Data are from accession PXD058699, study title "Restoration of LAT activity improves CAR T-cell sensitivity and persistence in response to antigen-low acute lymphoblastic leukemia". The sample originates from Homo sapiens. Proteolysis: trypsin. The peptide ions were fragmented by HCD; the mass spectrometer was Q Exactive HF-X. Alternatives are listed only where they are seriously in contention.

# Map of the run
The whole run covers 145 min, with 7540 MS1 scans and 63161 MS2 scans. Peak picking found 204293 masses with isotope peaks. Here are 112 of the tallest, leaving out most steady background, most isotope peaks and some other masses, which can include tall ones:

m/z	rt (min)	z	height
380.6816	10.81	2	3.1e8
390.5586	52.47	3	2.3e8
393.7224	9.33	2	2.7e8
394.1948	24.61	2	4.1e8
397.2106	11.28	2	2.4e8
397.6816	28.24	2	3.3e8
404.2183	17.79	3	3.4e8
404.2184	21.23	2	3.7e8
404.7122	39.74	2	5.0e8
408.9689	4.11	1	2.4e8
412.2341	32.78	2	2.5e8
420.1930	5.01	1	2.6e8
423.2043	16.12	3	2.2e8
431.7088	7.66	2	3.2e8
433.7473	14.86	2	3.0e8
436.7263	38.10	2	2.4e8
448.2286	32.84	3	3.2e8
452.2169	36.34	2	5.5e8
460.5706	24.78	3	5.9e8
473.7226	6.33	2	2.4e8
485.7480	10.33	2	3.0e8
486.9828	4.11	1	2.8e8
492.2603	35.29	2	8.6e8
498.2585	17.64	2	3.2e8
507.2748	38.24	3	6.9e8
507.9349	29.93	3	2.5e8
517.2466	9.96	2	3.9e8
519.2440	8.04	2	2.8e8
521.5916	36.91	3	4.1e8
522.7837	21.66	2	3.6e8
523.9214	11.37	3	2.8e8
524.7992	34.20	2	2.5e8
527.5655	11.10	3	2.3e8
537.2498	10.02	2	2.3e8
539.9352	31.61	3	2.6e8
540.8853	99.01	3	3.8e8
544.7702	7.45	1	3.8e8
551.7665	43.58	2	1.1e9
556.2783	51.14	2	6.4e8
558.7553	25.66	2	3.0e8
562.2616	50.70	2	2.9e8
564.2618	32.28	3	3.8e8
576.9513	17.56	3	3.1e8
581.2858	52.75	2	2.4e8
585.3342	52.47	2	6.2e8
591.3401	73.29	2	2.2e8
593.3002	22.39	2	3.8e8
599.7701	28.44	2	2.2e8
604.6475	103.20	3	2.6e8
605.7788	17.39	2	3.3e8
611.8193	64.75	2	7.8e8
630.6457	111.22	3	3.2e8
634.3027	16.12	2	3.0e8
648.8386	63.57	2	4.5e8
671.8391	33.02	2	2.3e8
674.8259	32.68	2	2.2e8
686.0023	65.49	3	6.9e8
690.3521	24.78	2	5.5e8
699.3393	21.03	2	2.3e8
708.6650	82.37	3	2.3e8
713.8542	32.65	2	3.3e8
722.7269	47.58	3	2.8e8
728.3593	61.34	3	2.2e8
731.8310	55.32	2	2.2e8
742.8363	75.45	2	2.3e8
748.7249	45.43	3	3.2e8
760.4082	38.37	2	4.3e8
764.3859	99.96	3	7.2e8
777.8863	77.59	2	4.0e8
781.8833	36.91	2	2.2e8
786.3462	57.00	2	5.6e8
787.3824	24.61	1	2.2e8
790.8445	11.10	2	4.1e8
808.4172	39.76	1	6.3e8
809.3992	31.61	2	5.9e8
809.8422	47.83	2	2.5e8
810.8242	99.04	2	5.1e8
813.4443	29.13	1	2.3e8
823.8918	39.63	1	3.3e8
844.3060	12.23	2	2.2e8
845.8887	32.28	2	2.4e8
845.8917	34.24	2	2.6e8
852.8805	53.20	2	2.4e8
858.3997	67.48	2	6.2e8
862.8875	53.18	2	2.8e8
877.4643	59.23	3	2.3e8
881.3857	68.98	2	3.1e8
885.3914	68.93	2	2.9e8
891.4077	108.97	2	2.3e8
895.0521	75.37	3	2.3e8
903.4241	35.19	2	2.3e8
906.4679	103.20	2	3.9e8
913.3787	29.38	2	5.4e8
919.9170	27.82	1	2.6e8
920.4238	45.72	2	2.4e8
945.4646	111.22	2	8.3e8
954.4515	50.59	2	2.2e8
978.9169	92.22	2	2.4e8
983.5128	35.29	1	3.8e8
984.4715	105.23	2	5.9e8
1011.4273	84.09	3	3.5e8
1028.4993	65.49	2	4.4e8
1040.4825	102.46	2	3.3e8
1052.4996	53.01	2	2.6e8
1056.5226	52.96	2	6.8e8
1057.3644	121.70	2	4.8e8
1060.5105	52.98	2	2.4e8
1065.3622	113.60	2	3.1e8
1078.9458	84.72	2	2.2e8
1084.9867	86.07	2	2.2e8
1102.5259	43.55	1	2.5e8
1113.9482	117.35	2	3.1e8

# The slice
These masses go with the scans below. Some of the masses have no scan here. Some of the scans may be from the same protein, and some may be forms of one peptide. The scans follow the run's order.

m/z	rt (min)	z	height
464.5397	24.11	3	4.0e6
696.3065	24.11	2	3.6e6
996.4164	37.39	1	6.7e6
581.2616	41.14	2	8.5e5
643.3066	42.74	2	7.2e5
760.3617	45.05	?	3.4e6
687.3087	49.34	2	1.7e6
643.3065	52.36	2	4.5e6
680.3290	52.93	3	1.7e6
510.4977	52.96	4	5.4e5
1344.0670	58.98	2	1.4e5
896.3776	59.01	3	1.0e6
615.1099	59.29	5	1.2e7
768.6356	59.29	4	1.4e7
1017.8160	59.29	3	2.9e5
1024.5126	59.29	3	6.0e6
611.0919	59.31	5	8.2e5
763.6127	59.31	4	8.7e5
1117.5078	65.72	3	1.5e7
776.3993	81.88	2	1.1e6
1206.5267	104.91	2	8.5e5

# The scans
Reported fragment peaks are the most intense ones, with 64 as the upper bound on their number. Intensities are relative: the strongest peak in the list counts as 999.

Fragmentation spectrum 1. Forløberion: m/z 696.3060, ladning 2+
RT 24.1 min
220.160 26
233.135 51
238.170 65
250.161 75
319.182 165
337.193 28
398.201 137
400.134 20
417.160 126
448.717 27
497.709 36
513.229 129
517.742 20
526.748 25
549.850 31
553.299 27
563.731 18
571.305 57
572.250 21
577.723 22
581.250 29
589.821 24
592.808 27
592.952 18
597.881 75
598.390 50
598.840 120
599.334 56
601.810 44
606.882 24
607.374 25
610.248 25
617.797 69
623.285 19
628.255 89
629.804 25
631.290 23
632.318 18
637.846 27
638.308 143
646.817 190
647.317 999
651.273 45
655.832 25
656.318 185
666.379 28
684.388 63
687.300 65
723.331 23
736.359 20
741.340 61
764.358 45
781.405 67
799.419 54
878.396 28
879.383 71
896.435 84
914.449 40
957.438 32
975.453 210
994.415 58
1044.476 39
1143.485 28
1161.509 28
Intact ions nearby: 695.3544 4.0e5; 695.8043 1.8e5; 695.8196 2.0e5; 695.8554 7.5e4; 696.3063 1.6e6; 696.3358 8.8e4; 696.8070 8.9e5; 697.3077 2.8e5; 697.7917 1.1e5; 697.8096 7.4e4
Fragment ions:
- y2, 238.170
- y3, 398.201
- y4, 513.229
- y5, 628.255
- y6, 741.340
- y7, 878.396
- y8, 975.453
- b2, 250.161
- b3, 417.160
- b5, 651.273
- b6, 764.358
- b7, 879.383
- b8, 994.415
- b8++, 497.709
- b9++, 577.723
- y2-H2O, 220.160
- y5-H2O, 610.248
- y6-H2O, 723.331
- y8-H2O, 957.438
- y9-H3PO4, 1044.476
- b2-NH3, 233.135
- b3-H3PO4, 319.182
- b3-NH3, 400.134
- b5-H3PO4, 553.299
- b6-H3PO4, 666.379
- b7-H3PO4, 781.405
- b8-H3PO4, 896.435
- b8-H3PO4++, 448.717
- b10-H3PO4++, 572.250
- a6, 736.359
- precursor-H3PO4++, 647.317
- precursor-H2O++, 687.300
Ranked matches: {"SR(+6)S(ph)PHLDDC(cam)SK(+4)": "very strong"}

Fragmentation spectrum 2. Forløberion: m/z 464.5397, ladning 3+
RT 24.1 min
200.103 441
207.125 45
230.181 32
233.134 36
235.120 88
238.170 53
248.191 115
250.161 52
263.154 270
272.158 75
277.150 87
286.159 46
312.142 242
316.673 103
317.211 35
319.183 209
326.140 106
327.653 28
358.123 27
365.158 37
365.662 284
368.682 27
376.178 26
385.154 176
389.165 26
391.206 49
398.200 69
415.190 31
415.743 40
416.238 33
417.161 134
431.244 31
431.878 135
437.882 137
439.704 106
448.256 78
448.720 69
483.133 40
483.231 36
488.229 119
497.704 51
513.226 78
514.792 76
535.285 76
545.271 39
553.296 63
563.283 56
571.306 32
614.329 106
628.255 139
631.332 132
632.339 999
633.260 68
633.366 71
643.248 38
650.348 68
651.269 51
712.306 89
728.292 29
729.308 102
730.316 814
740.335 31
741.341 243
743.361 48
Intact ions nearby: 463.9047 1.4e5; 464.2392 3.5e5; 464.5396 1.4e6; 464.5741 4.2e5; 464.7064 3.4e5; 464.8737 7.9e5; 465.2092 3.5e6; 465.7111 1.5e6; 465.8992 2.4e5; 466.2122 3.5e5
Same neutral mass as scan 1, in a different charge state and at about the same time. Recurring here: scan 1's b3, b5, b8++, y2, y3, y4, y5 and y6.
Fragment ions:
- y2, 238.170
- y3, 398.200
- y4, 513.226
- y5, 628.255
- y6, 741.341
- y7++, 439.704
- y8++, 488.229
- b2, 250.161
- b3, 417.161
- b5, 651.269
- b5++, 326.140
- b8++, 497.704
- b2-NH3, 233.134
- b3-H3PO4, 319.183
- b4-H3PO4, 416.238
- b5-H3PO4, 553.296
- b5-H2O, 633.260
- b5-H3PO4++, 277.150
- b7-H3PO4++, 391.206
- b8-H3PO4++, 448.720
- a3, 389.165
- precursor-H3PO4+++, 431.878
Ranked matches: {"SR(+6)S(ph)PHLDDC(cam)SK(+4)": "very strong"}

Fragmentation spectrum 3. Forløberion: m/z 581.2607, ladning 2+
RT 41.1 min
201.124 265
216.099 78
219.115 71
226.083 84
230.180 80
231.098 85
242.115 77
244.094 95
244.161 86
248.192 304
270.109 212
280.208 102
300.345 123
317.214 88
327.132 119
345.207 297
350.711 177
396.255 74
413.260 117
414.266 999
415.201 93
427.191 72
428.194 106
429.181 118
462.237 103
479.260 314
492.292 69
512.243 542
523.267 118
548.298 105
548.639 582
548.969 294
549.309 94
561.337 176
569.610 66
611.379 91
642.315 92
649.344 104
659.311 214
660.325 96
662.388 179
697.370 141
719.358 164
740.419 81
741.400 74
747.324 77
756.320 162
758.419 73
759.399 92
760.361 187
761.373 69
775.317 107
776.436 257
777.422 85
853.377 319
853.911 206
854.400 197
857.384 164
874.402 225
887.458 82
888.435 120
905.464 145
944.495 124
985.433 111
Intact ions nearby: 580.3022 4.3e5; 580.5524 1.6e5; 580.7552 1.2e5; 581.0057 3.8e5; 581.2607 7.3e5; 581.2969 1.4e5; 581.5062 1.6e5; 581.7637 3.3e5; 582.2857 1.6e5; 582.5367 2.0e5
Fragment ions:
- y2, 248.192
- y4, 512.243
- y5, 659.311
- y6, 760.361
- y7, 874.402
- y2-H2O, 230.180
- y3-H3PO4, 317.214
- y4-H3PO4, 414.266
- y5-H3PO4, 561.337
- y6-H3PO4, 662.388
- y7-NH3, 857.384
- y8-H3PO4, 905.464
- y8-H2O, 985.433
- b3-H2O, 270.109
Ranked matches: {"GTENTFPS(ph)PK(+4)": "very strong"}

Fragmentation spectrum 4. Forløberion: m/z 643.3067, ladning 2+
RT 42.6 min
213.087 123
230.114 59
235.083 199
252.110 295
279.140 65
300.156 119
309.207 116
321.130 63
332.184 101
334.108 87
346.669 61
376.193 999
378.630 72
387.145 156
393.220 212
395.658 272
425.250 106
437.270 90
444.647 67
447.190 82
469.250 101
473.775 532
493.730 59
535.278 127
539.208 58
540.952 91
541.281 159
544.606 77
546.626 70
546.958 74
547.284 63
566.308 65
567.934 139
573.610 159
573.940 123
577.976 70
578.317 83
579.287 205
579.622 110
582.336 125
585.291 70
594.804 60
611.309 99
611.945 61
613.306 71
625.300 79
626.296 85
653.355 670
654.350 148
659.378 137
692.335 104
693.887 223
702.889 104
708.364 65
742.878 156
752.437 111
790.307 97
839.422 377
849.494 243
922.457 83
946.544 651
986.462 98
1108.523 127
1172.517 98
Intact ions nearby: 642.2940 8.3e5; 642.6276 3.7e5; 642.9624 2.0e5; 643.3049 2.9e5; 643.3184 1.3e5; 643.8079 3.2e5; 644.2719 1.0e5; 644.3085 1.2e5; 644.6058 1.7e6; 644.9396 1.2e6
Fragment ions:
- y3, 309.207
- y4, 437.270
- y5, 566.308
- y7, 839.422
- y8, 986.462
- y8++, 493.730
- y10, 1172.517
- b3, 300.156
- b4, 447.190
- y8-CH4SO, 922.457
- y10-CH4SO, 1108.523
- precursor-CH4SO++, 611.309
Ranked matches: {"LGEM(ox)WSEQSAK(+4)": "moderate"}

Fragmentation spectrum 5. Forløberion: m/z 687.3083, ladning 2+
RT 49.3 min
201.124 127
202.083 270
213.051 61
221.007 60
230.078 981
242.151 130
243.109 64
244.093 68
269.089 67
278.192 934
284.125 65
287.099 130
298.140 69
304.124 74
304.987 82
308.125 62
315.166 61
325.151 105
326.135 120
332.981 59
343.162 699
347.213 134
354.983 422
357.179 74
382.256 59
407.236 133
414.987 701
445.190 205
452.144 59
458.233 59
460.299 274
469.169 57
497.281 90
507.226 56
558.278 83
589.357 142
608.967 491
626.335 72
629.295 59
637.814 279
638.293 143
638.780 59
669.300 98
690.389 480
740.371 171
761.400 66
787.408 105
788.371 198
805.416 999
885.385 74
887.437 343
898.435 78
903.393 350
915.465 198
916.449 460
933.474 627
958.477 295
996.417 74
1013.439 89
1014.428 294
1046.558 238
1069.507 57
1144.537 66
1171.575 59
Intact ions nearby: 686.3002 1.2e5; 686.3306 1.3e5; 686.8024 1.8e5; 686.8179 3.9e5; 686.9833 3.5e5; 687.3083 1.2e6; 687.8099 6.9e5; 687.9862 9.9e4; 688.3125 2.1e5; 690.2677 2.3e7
Fragment ions:
- y2, 278.192
- y3, 445.190
- y4, 558.278
- y6, 788.371
- y7, 903.393
- y9, 1144.537
- b2, 230.078
- b3, 343.162
- y3-H3PO4, 347.213
- y4-H3PO4, 460.299
- y6-H3PO4, 690.389
- y7-H3PO4, 805.416
- y7-H2O, 885.385
- y8-H3PO4, 933.474
- y8-H2O, 1013.439
- y8-NH3, 1014.428
- y8-H2O++, 507.226
- y9-H3PO4, 1046.558
- b2-NH3, 213.051
- b3-H2O, 325.151
- b3-NH3, 326.135
- a2, 202.083
- a3, 315.166
- int. LQ, 242.151
- int. QD, 244.093
- int. DLQ, 357.179
Ranked matches: {"NDLQDTEIS(ph)PR(+6)": "very strong"}

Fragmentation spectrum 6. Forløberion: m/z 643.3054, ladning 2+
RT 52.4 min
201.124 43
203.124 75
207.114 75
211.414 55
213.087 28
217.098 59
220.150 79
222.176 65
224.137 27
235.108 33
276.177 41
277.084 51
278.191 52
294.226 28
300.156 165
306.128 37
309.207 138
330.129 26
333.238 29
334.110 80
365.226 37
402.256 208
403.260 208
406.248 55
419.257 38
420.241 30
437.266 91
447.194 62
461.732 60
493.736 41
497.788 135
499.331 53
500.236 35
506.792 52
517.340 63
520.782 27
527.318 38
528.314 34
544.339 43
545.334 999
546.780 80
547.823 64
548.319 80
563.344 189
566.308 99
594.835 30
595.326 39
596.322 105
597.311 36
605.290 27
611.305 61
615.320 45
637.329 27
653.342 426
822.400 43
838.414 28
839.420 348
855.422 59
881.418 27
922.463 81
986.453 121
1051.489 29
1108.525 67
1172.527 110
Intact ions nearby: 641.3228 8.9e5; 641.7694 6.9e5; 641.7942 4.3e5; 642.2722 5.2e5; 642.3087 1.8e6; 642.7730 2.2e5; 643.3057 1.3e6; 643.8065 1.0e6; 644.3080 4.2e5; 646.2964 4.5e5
Fragment ions:
- y2, 222.176
- y3, 309.207
- y4, 437.266
- y5, 566.308
- y6, 653.342
- y7, 839.420
- y8, 986.453
- y8++, 493.736
- y10, 1172.527
- b3, 300.156
- b4, 447.194
- y4-H2O, 419.257
- y4-NH3, 420.241
- y7-NH3, 822.400
- y8-CH4SO, 922.463
- y8-CH4SO++, 461.732
- y10-CH4SO, 1108.525
- precursor-CH4SO++, 611.305
- int. GEM(ox), 334.110
Ranked matches: {"LGEM(ox)WSEQSAK(+4)": "very strong"}

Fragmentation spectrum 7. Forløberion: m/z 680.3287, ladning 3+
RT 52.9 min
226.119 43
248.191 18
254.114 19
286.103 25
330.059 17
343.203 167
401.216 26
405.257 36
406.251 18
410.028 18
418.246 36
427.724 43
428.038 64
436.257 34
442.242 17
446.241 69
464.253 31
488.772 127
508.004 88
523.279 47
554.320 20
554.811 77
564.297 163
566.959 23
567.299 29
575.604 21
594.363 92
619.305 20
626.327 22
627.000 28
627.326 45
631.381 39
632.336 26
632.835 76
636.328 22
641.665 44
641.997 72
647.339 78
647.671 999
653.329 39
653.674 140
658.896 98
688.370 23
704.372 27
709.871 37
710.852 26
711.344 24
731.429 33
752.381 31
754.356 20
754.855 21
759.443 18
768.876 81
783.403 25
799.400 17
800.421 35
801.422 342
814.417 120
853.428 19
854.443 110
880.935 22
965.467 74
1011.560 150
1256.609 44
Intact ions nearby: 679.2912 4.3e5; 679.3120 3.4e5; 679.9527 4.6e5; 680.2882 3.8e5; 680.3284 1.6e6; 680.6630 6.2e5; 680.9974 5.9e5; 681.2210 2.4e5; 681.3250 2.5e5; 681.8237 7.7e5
Fragment ions:
- y5++, 343.203
- y6, 800.421
- y9++, 564.297
- b3, 405.257
- b6, 688.370
- y4-NH3, 554.320
- y6-NH3, 783.403
- y11-H3PO4++, 627.326
- y14-H3PO4++, 768.876
- b8-H3PO4, 814.417
- b12-H3PO4, 1256.609
- b16-H3PO4++, 880.935
- precursor-H3PO4+++, 647.671
Ranked matches: {"IER(+6)PGEGS(ph)PMVDNPMR(+6)R(+6)": "strong"}

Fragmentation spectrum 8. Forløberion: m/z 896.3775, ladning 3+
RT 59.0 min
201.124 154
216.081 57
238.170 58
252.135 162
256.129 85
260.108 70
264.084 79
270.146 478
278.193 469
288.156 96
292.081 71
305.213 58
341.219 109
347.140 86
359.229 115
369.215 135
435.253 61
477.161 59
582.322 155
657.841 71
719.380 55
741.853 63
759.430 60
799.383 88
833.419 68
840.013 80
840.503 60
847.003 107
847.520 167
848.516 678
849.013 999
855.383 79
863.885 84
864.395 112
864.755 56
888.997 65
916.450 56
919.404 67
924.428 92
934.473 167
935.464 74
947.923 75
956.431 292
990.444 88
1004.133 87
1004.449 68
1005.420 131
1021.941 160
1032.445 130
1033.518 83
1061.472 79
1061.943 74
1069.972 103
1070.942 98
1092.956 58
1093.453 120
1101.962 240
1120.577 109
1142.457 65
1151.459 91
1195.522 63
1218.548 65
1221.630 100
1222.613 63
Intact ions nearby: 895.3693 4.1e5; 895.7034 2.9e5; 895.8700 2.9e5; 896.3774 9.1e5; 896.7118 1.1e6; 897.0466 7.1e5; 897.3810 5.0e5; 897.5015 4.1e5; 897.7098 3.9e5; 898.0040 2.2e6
Fragment ions:
- y2, 238.170
- y8, 1032.445
- y10, 1218.548
- y17++, 1005.420
- y18++, 1070.942
- b2, 201.124
- b3, 288.156
- y4-H3PO4, 435.253
- y5-H3PO4, 582.322
- y6-H3PO4, 719.380
- y7-H3PO4, 833.419
- y8-H3PO4, 934.473
- y10-H3PO4, 1120.577
- y11-H3PO4, 1221.630
- y13-H3PO4++, 741.853
- y15-H3PO4++, 863.885
- y17-H3PO4++, 956.431
- y18-H3PO4++, 1021.941
- y19-H3PO4++, 1101.962
- b3-H2O, 270.146
- b4-H2O, 369.215
- int. SVC(cam), 347.140
- int. C(cam)MGQ, 477.161
Ranked matches: {"LSSVC(cam)MGQEDNM(ox)TSVTNHFS(ph)QSK(+4)": "strong", "LSSVC(cam)MGQEDNM(ox)TSVTNHFSQS(ph)K(+4)": "very weak"}

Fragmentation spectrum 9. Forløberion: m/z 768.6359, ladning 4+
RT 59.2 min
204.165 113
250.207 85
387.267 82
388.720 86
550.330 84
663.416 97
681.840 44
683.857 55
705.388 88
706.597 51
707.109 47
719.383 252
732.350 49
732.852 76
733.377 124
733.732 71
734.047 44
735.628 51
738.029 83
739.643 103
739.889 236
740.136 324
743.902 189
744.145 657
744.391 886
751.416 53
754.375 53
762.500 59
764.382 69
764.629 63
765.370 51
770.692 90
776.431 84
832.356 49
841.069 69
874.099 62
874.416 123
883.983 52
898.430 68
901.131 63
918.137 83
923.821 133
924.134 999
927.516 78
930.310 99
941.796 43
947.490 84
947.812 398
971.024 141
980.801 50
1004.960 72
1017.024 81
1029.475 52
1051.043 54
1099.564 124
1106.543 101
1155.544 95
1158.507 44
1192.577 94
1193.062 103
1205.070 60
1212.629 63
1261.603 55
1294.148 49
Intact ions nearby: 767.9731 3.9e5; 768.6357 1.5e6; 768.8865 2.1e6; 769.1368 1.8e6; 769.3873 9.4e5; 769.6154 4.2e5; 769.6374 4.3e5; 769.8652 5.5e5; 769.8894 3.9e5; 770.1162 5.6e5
Fragment ions:
- y2, 250.207
- y3, 387.267
- y4, 550.330
- y5, 663.416
- y15++, 883.983
- y16++, 927.516
- y17++, 971.024
- y18++, 1051.043
- y19++, 1099.564
- y19+++, 733.377
- b2, 204.165
- b7, 874.416
- b19+++, 732.350
- b20++, 1155.544
- b20+++, 770.692
- b21++, 1205.070
- b22++, 1261.603
- b7-H3PO4, 776.431
- b7-H3PO4++, 388.720
- b20-H3PO4++, 1106.543
- b22-H3PO4++, 1212.629
- b23-H3PO4++, 1294.148
- precursor-H3PO4++++, 744.145
- precursor-NH3++++, 764.382
- precursor-H3PO4++++ isotope, 744.391
- precursor-NH3++++ isotope, 764.629
Ranked matches: {"K(+4)APS(ph)R(+6)DEPC(cam)SSTSR(+6)PALEEDVIYHVK(+4)": "strong"}

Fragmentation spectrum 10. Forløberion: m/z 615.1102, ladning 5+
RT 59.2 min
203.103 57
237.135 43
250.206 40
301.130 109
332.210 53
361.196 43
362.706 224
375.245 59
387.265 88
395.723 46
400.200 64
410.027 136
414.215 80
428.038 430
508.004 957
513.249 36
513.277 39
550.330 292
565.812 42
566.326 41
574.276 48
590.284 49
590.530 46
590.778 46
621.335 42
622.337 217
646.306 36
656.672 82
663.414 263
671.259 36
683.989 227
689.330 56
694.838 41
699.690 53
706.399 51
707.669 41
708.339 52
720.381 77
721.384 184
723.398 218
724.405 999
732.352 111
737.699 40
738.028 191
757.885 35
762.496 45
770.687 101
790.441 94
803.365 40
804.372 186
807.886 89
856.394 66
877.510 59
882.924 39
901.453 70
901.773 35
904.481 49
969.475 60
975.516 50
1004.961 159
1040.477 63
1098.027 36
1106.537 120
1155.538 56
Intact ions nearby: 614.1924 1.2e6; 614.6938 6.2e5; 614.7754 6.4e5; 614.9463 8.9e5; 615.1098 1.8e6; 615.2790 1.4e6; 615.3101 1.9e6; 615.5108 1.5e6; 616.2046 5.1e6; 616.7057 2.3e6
Fragment ions:
- y2, 250.206
- y3, 387.265
- y4, 550.330
- y5, 663.414
- y5++, 332.210
- y7, 877.510
- b17+++, 646.306
- b18+++, 689.330
- b19++, 1098.027
- b19+++, 732.352
- b20++, 1155.538
- b20+++, 770.687
- b7-H2O, 856.394
- b20-H3PO4++, 1106.537
Ranked matches: {"K(+4)APS(ph)R(+6)DEPC(cam)SSTSR(+6)PALEEDVIYHVK(+4)": "weak", "K(+4)APSR(+6)DEPC(cam)SSTS(ph)R(+6)PALEEDVIYHVK(+4)": "very weak", "K(+4)APSR(+6)DEPC(cam)S(ph)STSR(+6)PALEEDVIYHVK(+4)": "very weak", "K(+4)APSR(+6)DEPC(cam)SS(ph)TSR(+6)PALEEDVIYHVK(+4)": "very weak"}

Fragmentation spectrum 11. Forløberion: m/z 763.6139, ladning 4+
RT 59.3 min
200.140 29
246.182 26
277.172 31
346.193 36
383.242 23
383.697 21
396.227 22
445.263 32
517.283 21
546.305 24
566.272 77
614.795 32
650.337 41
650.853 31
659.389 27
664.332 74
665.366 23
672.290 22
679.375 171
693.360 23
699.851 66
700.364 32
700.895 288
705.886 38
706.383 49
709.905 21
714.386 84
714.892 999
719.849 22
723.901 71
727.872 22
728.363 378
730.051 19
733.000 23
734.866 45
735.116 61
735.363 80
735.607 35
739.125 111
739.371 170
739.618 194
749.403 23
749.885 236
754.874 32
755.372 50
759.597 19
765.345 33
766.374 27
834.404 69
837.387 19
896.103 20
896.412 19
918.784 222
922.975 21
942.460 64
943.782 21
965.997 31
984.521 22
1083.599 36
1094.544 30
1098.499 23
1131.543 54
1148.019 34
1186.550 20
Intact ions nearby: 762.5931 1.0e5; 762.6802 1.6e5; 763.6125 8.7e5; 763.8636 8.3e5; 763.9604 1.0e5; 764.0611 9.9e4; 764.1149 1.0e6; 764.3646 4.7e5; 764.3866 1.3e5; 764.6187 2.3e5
Fragment ions:
- y2, 246.182
- y3, 383.242
- y4, 546.305
- y5, 659.389
- y17++, 965.997
- y19++, 1094.544
- b2, 200.140
- y8-H2O, 984.521
- b7-H3PO4++, 383.697
- b20-H3PO4++, 1098.499
- precursor-H3PO4++++, 739.125
- precursor-H3PO4++++ isotope, 739.371
- precursor-H3PO4++++ 2nd isotope, 739.618
Ranked matches: {"KAPS(ph)RDEPC(cam)SSTSRPALEEDVIYHVK": "strong"}

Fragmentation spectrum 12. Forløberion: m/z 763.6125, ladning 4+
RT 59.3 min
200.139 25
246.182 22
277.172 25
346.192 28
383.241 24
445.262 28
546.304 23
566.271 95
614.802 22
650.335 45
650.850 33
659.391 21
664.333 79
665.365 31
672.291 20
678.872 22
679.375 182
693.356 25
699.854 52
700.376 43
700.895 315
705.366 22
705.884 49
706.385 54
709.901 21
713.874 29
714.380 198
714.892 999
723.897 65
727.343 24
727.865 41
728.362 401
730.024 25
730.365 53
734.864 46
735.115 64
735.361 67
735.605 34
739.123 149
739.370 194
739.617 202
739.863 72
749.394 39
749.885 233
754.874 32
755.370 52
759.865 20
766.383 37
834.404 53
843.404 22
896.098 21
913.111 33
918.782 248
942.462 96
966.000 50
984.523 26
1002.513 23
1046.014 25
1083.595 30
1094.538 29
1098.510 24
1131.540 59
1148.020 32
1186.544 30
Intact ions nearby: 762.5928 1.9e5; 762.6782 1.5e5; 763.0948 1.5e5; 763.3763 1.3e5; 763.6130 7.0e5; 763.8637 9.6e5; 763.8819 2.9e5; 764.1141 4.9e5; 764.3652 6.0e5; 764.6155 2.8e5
Same precursor as scan 11 and at about the same time. The peaks in common include that scan's b2, y2, y3, y4, y5, y17++ and y19++.
Fragment ions:
- y2, 246.182
- y3, 383.241
- y4, 546.304
- y5, 659.391
- y8, 1002.513
- y17++, 966.000
- y18++, 1046.014
- y19++, 1094.538
- y19+++, 730.024
- b2, 200.139
- y8-H2O, 984.523
- b7-H3PO4, 766.383
- b20-H3PO4++, 1098.510
- precursor-H3PO4++++, 739.123
- y19+++ isotope, 730.365
- precursor-H3PO4++++ isotope, 739.370
- precursor-H3PO4++++ 2nd isotope, 739.617
- precursor-H3PO4++++ 3rd isotope, 739.863
Ranked matches: {"KAPS(ph)RDEPC(cam)SSTSRPALEEDVIYHVK": "strong"}

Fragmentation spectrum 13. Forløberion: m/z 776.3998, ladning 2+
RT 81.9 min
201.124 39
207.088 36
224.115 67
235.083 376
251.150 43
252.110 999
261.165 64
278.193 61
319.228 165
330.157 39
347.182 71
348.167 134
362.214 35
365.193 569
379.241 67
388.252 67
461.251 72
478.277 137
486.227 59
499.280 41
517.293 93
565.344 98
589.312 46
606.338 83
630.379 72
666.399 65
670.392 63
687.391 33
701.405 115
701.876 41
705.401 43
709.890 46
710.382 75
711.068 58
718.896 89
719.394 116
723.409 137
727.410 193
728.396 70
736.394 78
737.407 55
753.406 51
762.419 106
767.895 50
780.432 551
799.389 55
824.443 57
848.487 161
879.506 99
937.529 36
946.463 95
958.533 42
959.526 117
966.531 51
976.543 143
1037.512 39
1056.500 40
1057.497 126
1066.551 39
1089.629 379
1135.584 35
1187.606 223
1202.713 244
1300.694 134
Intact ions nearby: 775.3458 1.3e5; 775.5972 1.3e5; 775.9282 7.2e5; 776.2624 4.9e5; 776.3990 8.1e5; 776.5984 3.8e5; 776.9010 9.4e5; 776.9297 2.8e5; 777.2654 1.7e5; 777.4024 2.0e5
Fragment ions:
- y3, 319.228
- y4, 486.227
- y7, 799.389
- y8, 946.463
- y10, 1187.606
- y11, 1300.694
- b2, 252.110
- b3, 365.193
- b4, 478.277
- b5, 606.338
- b6, 753.406
- b7, 824.443
- b8, 937.529
- y4-H3PO4, 388.252
- y5-H3PO4, 517.293
- y6-H3PO4, 630.379
- y7-H3PO4, 701.405
- y8-H3PO4, 848.487
- y9-H3PO4, 976.543
- y9-H2O, 1056.500
- y9-NH3, 1057.497
- y10-H3PO4, 1089.629
- y11-H3PO4, 1202.713
- y12-H3PO4++, 670.392
- b2-NH3, 235.083
- b3-H2O, 347.182
- b3-NH3, 348.167
- b4-NH3, 461.251
- b5-NH3, 589.312
- b10-H3PO4, 1135.584
- a2, 224.115
- precursor-H3PO4++, 727.410
- precursor-NH3++, 767.895
- int. HL, 251.150
Ranked matches: {"NHLLQFALES(ph)PAK(+4)": "very strong"}

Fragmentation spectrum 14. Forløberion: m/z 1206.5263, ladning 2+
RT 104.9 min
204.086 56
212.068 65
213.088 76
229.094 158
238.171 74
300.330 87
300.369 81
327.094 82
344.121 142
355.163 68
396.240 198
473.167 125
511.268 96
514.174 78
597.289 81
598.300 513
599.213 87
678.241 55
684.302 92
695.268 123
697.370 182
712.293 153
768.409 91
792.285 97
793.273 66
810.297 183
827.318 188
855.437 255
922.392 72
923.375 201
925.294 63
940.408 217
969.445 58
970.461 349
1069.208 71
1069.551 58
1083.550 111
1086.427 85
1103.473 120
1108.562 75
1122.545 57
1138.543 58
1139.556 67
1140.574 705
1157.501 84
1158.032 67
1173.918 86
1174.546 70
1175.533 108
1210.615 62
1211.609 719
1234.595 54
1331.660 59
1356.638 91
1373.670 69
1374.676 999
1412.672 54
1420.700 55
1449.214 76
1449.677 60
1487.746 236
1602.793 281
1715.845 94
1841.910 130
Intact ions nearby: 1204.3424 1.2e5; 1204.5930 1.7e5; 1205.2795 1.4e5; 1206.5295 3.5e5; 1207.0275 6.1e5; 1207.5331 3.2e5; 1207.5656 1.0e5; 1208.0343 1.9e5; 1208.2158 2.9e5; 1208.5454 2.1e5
Fragment ions:
- y2, 238.171
- y4, 396.240
- y5, 511.268
- y6, 598.300
- y7, 697.370
- y8, 768.409
- y9, 855.437
- y10, 970.461
- y11, 1083.550
- y12, 1140.574
- y13, 1211.609
- y14, 1374.676
- y15, 1487.746
- y16, 1602.793
- b2, 229.094
- b3, 344.121
- b4, 473.167
- b8, 925.294
- y19-H3PO4, 1841.910
- b2-NH3, 212.068
- b3-NH3, 327.094
- b6-H3PO4, 599.213
- b7-H3PO4, 712.293
- b8-H3PO4, 827.318
- b9-H3PO4, 940.408
- b10-H3PO4, 1103.473
Ranked matches: {"NNDEGS(ph)LDIYAGLDSAVSDSASK(+4)": "very strong"}

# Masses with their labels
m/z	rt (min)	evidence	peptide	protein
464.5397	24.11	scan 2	SR(+6)S(ph)PHLDDC(cam)SK(+4)	CASP8AP2
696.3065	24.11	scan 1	SR(+6)S(ph)PHLDDC(cam)SK(+4)	CASP8AP2
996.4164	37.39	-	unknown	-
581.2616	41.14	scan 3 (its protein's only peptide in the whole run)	GTENTFPS(ph)PK(+4)	NDEL1 (rests on one peptide)
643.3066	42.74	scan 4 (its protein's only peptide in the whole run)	LGEM(ox)WSEQSAK(+4) (uncertain)	HMGB2, if the peptide is right (rests on one peptide)
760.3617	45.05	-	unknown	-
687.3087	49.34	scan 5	NDLQDTEIS(ph)PR(+6)	RAD18
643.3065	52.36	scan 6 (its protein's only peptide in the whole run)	LGEM(ox)WSEQSAK(+4)	HMGB2 (rests on one peptide)
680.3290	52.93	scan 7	IER(+6)PGEGS(ph)PMVDNPMR(+6)R(+6)	UHRF1
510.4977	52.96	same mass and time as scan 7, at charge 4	IER(+6)PGEGS(ph)PMVDNPMR(+6)R(+6)	UHRF1
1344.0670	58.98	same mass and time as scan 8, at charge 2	LSSVC(cam)MGQEDNM(ox)TSVTNHFS(ph)QSK(+4) (site uncertain)	RAD18
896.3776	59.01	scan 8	LSSVC(cam)MGQEDNM(ox)TSVTNHFS(ph)QSK(+4) (site uncertain)	RAD18
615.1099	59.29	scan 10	K(+4)APS(ph)R(+6)DEPC(cam)SSTSR(+6)PALEEDVIYHVK(+4) (site uncertain)	UHRF1
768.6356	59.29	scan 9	K(+4)APS(ph)R(+6)DEPC(cam)SSTSR(+6)PALEEDVIYHVK(+4)	UHRF1
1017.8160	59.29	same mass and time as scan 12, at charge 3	KAPS(ph)RDEPC(cam)SSTSRPALEEDVIYHVK	UHRF1
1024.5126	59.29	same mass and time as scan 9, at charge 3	K(+4)APS(ph)R(+6)DEPC(cam)SSTSR(+6)PALEEDVIYHVK(+4)	UHRF1
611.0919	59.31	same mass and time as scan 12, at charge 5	KAPS(ph)RDEPC(cam)SSTSRPALEEDVIYHVK	UHRF1
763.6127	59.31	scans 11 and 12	KAPS(ph)RDEPC(cam)SSTSRPALEEDVIYHVK	UHRF1
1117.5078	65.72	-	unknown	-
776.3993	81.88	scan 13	NHLLQFALES(ph)PAK(+4)	RAD18
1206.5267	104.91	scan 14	NNDEGS(ph)LDIYAGLDSAVSDSASK(+4)	CASP8AP2

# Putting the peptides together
- Scans 1, 2 and 14: 2 peptides of CASP8-associated protein 2 (CASP8AP2, Q9UKL3). These scans cover residues 24-46 and 166-176 of its 1982 residues.
- Scans 5, 8 and 13: 3 peptides of E3 ubiquitin-protein ligase RAD18 (RAD18, Q9NS91). These scans cover residues 90-102, 384-406 and 463-473 of its 495 residues.
- Scans 7, 9, 10, 11 and 12: 2 peptides of E3 ubiquitin-protein ligase UHRF1 (UHRF1, Q96T88). These scans cover residues 162-187 and 280-296 of its 793 residues.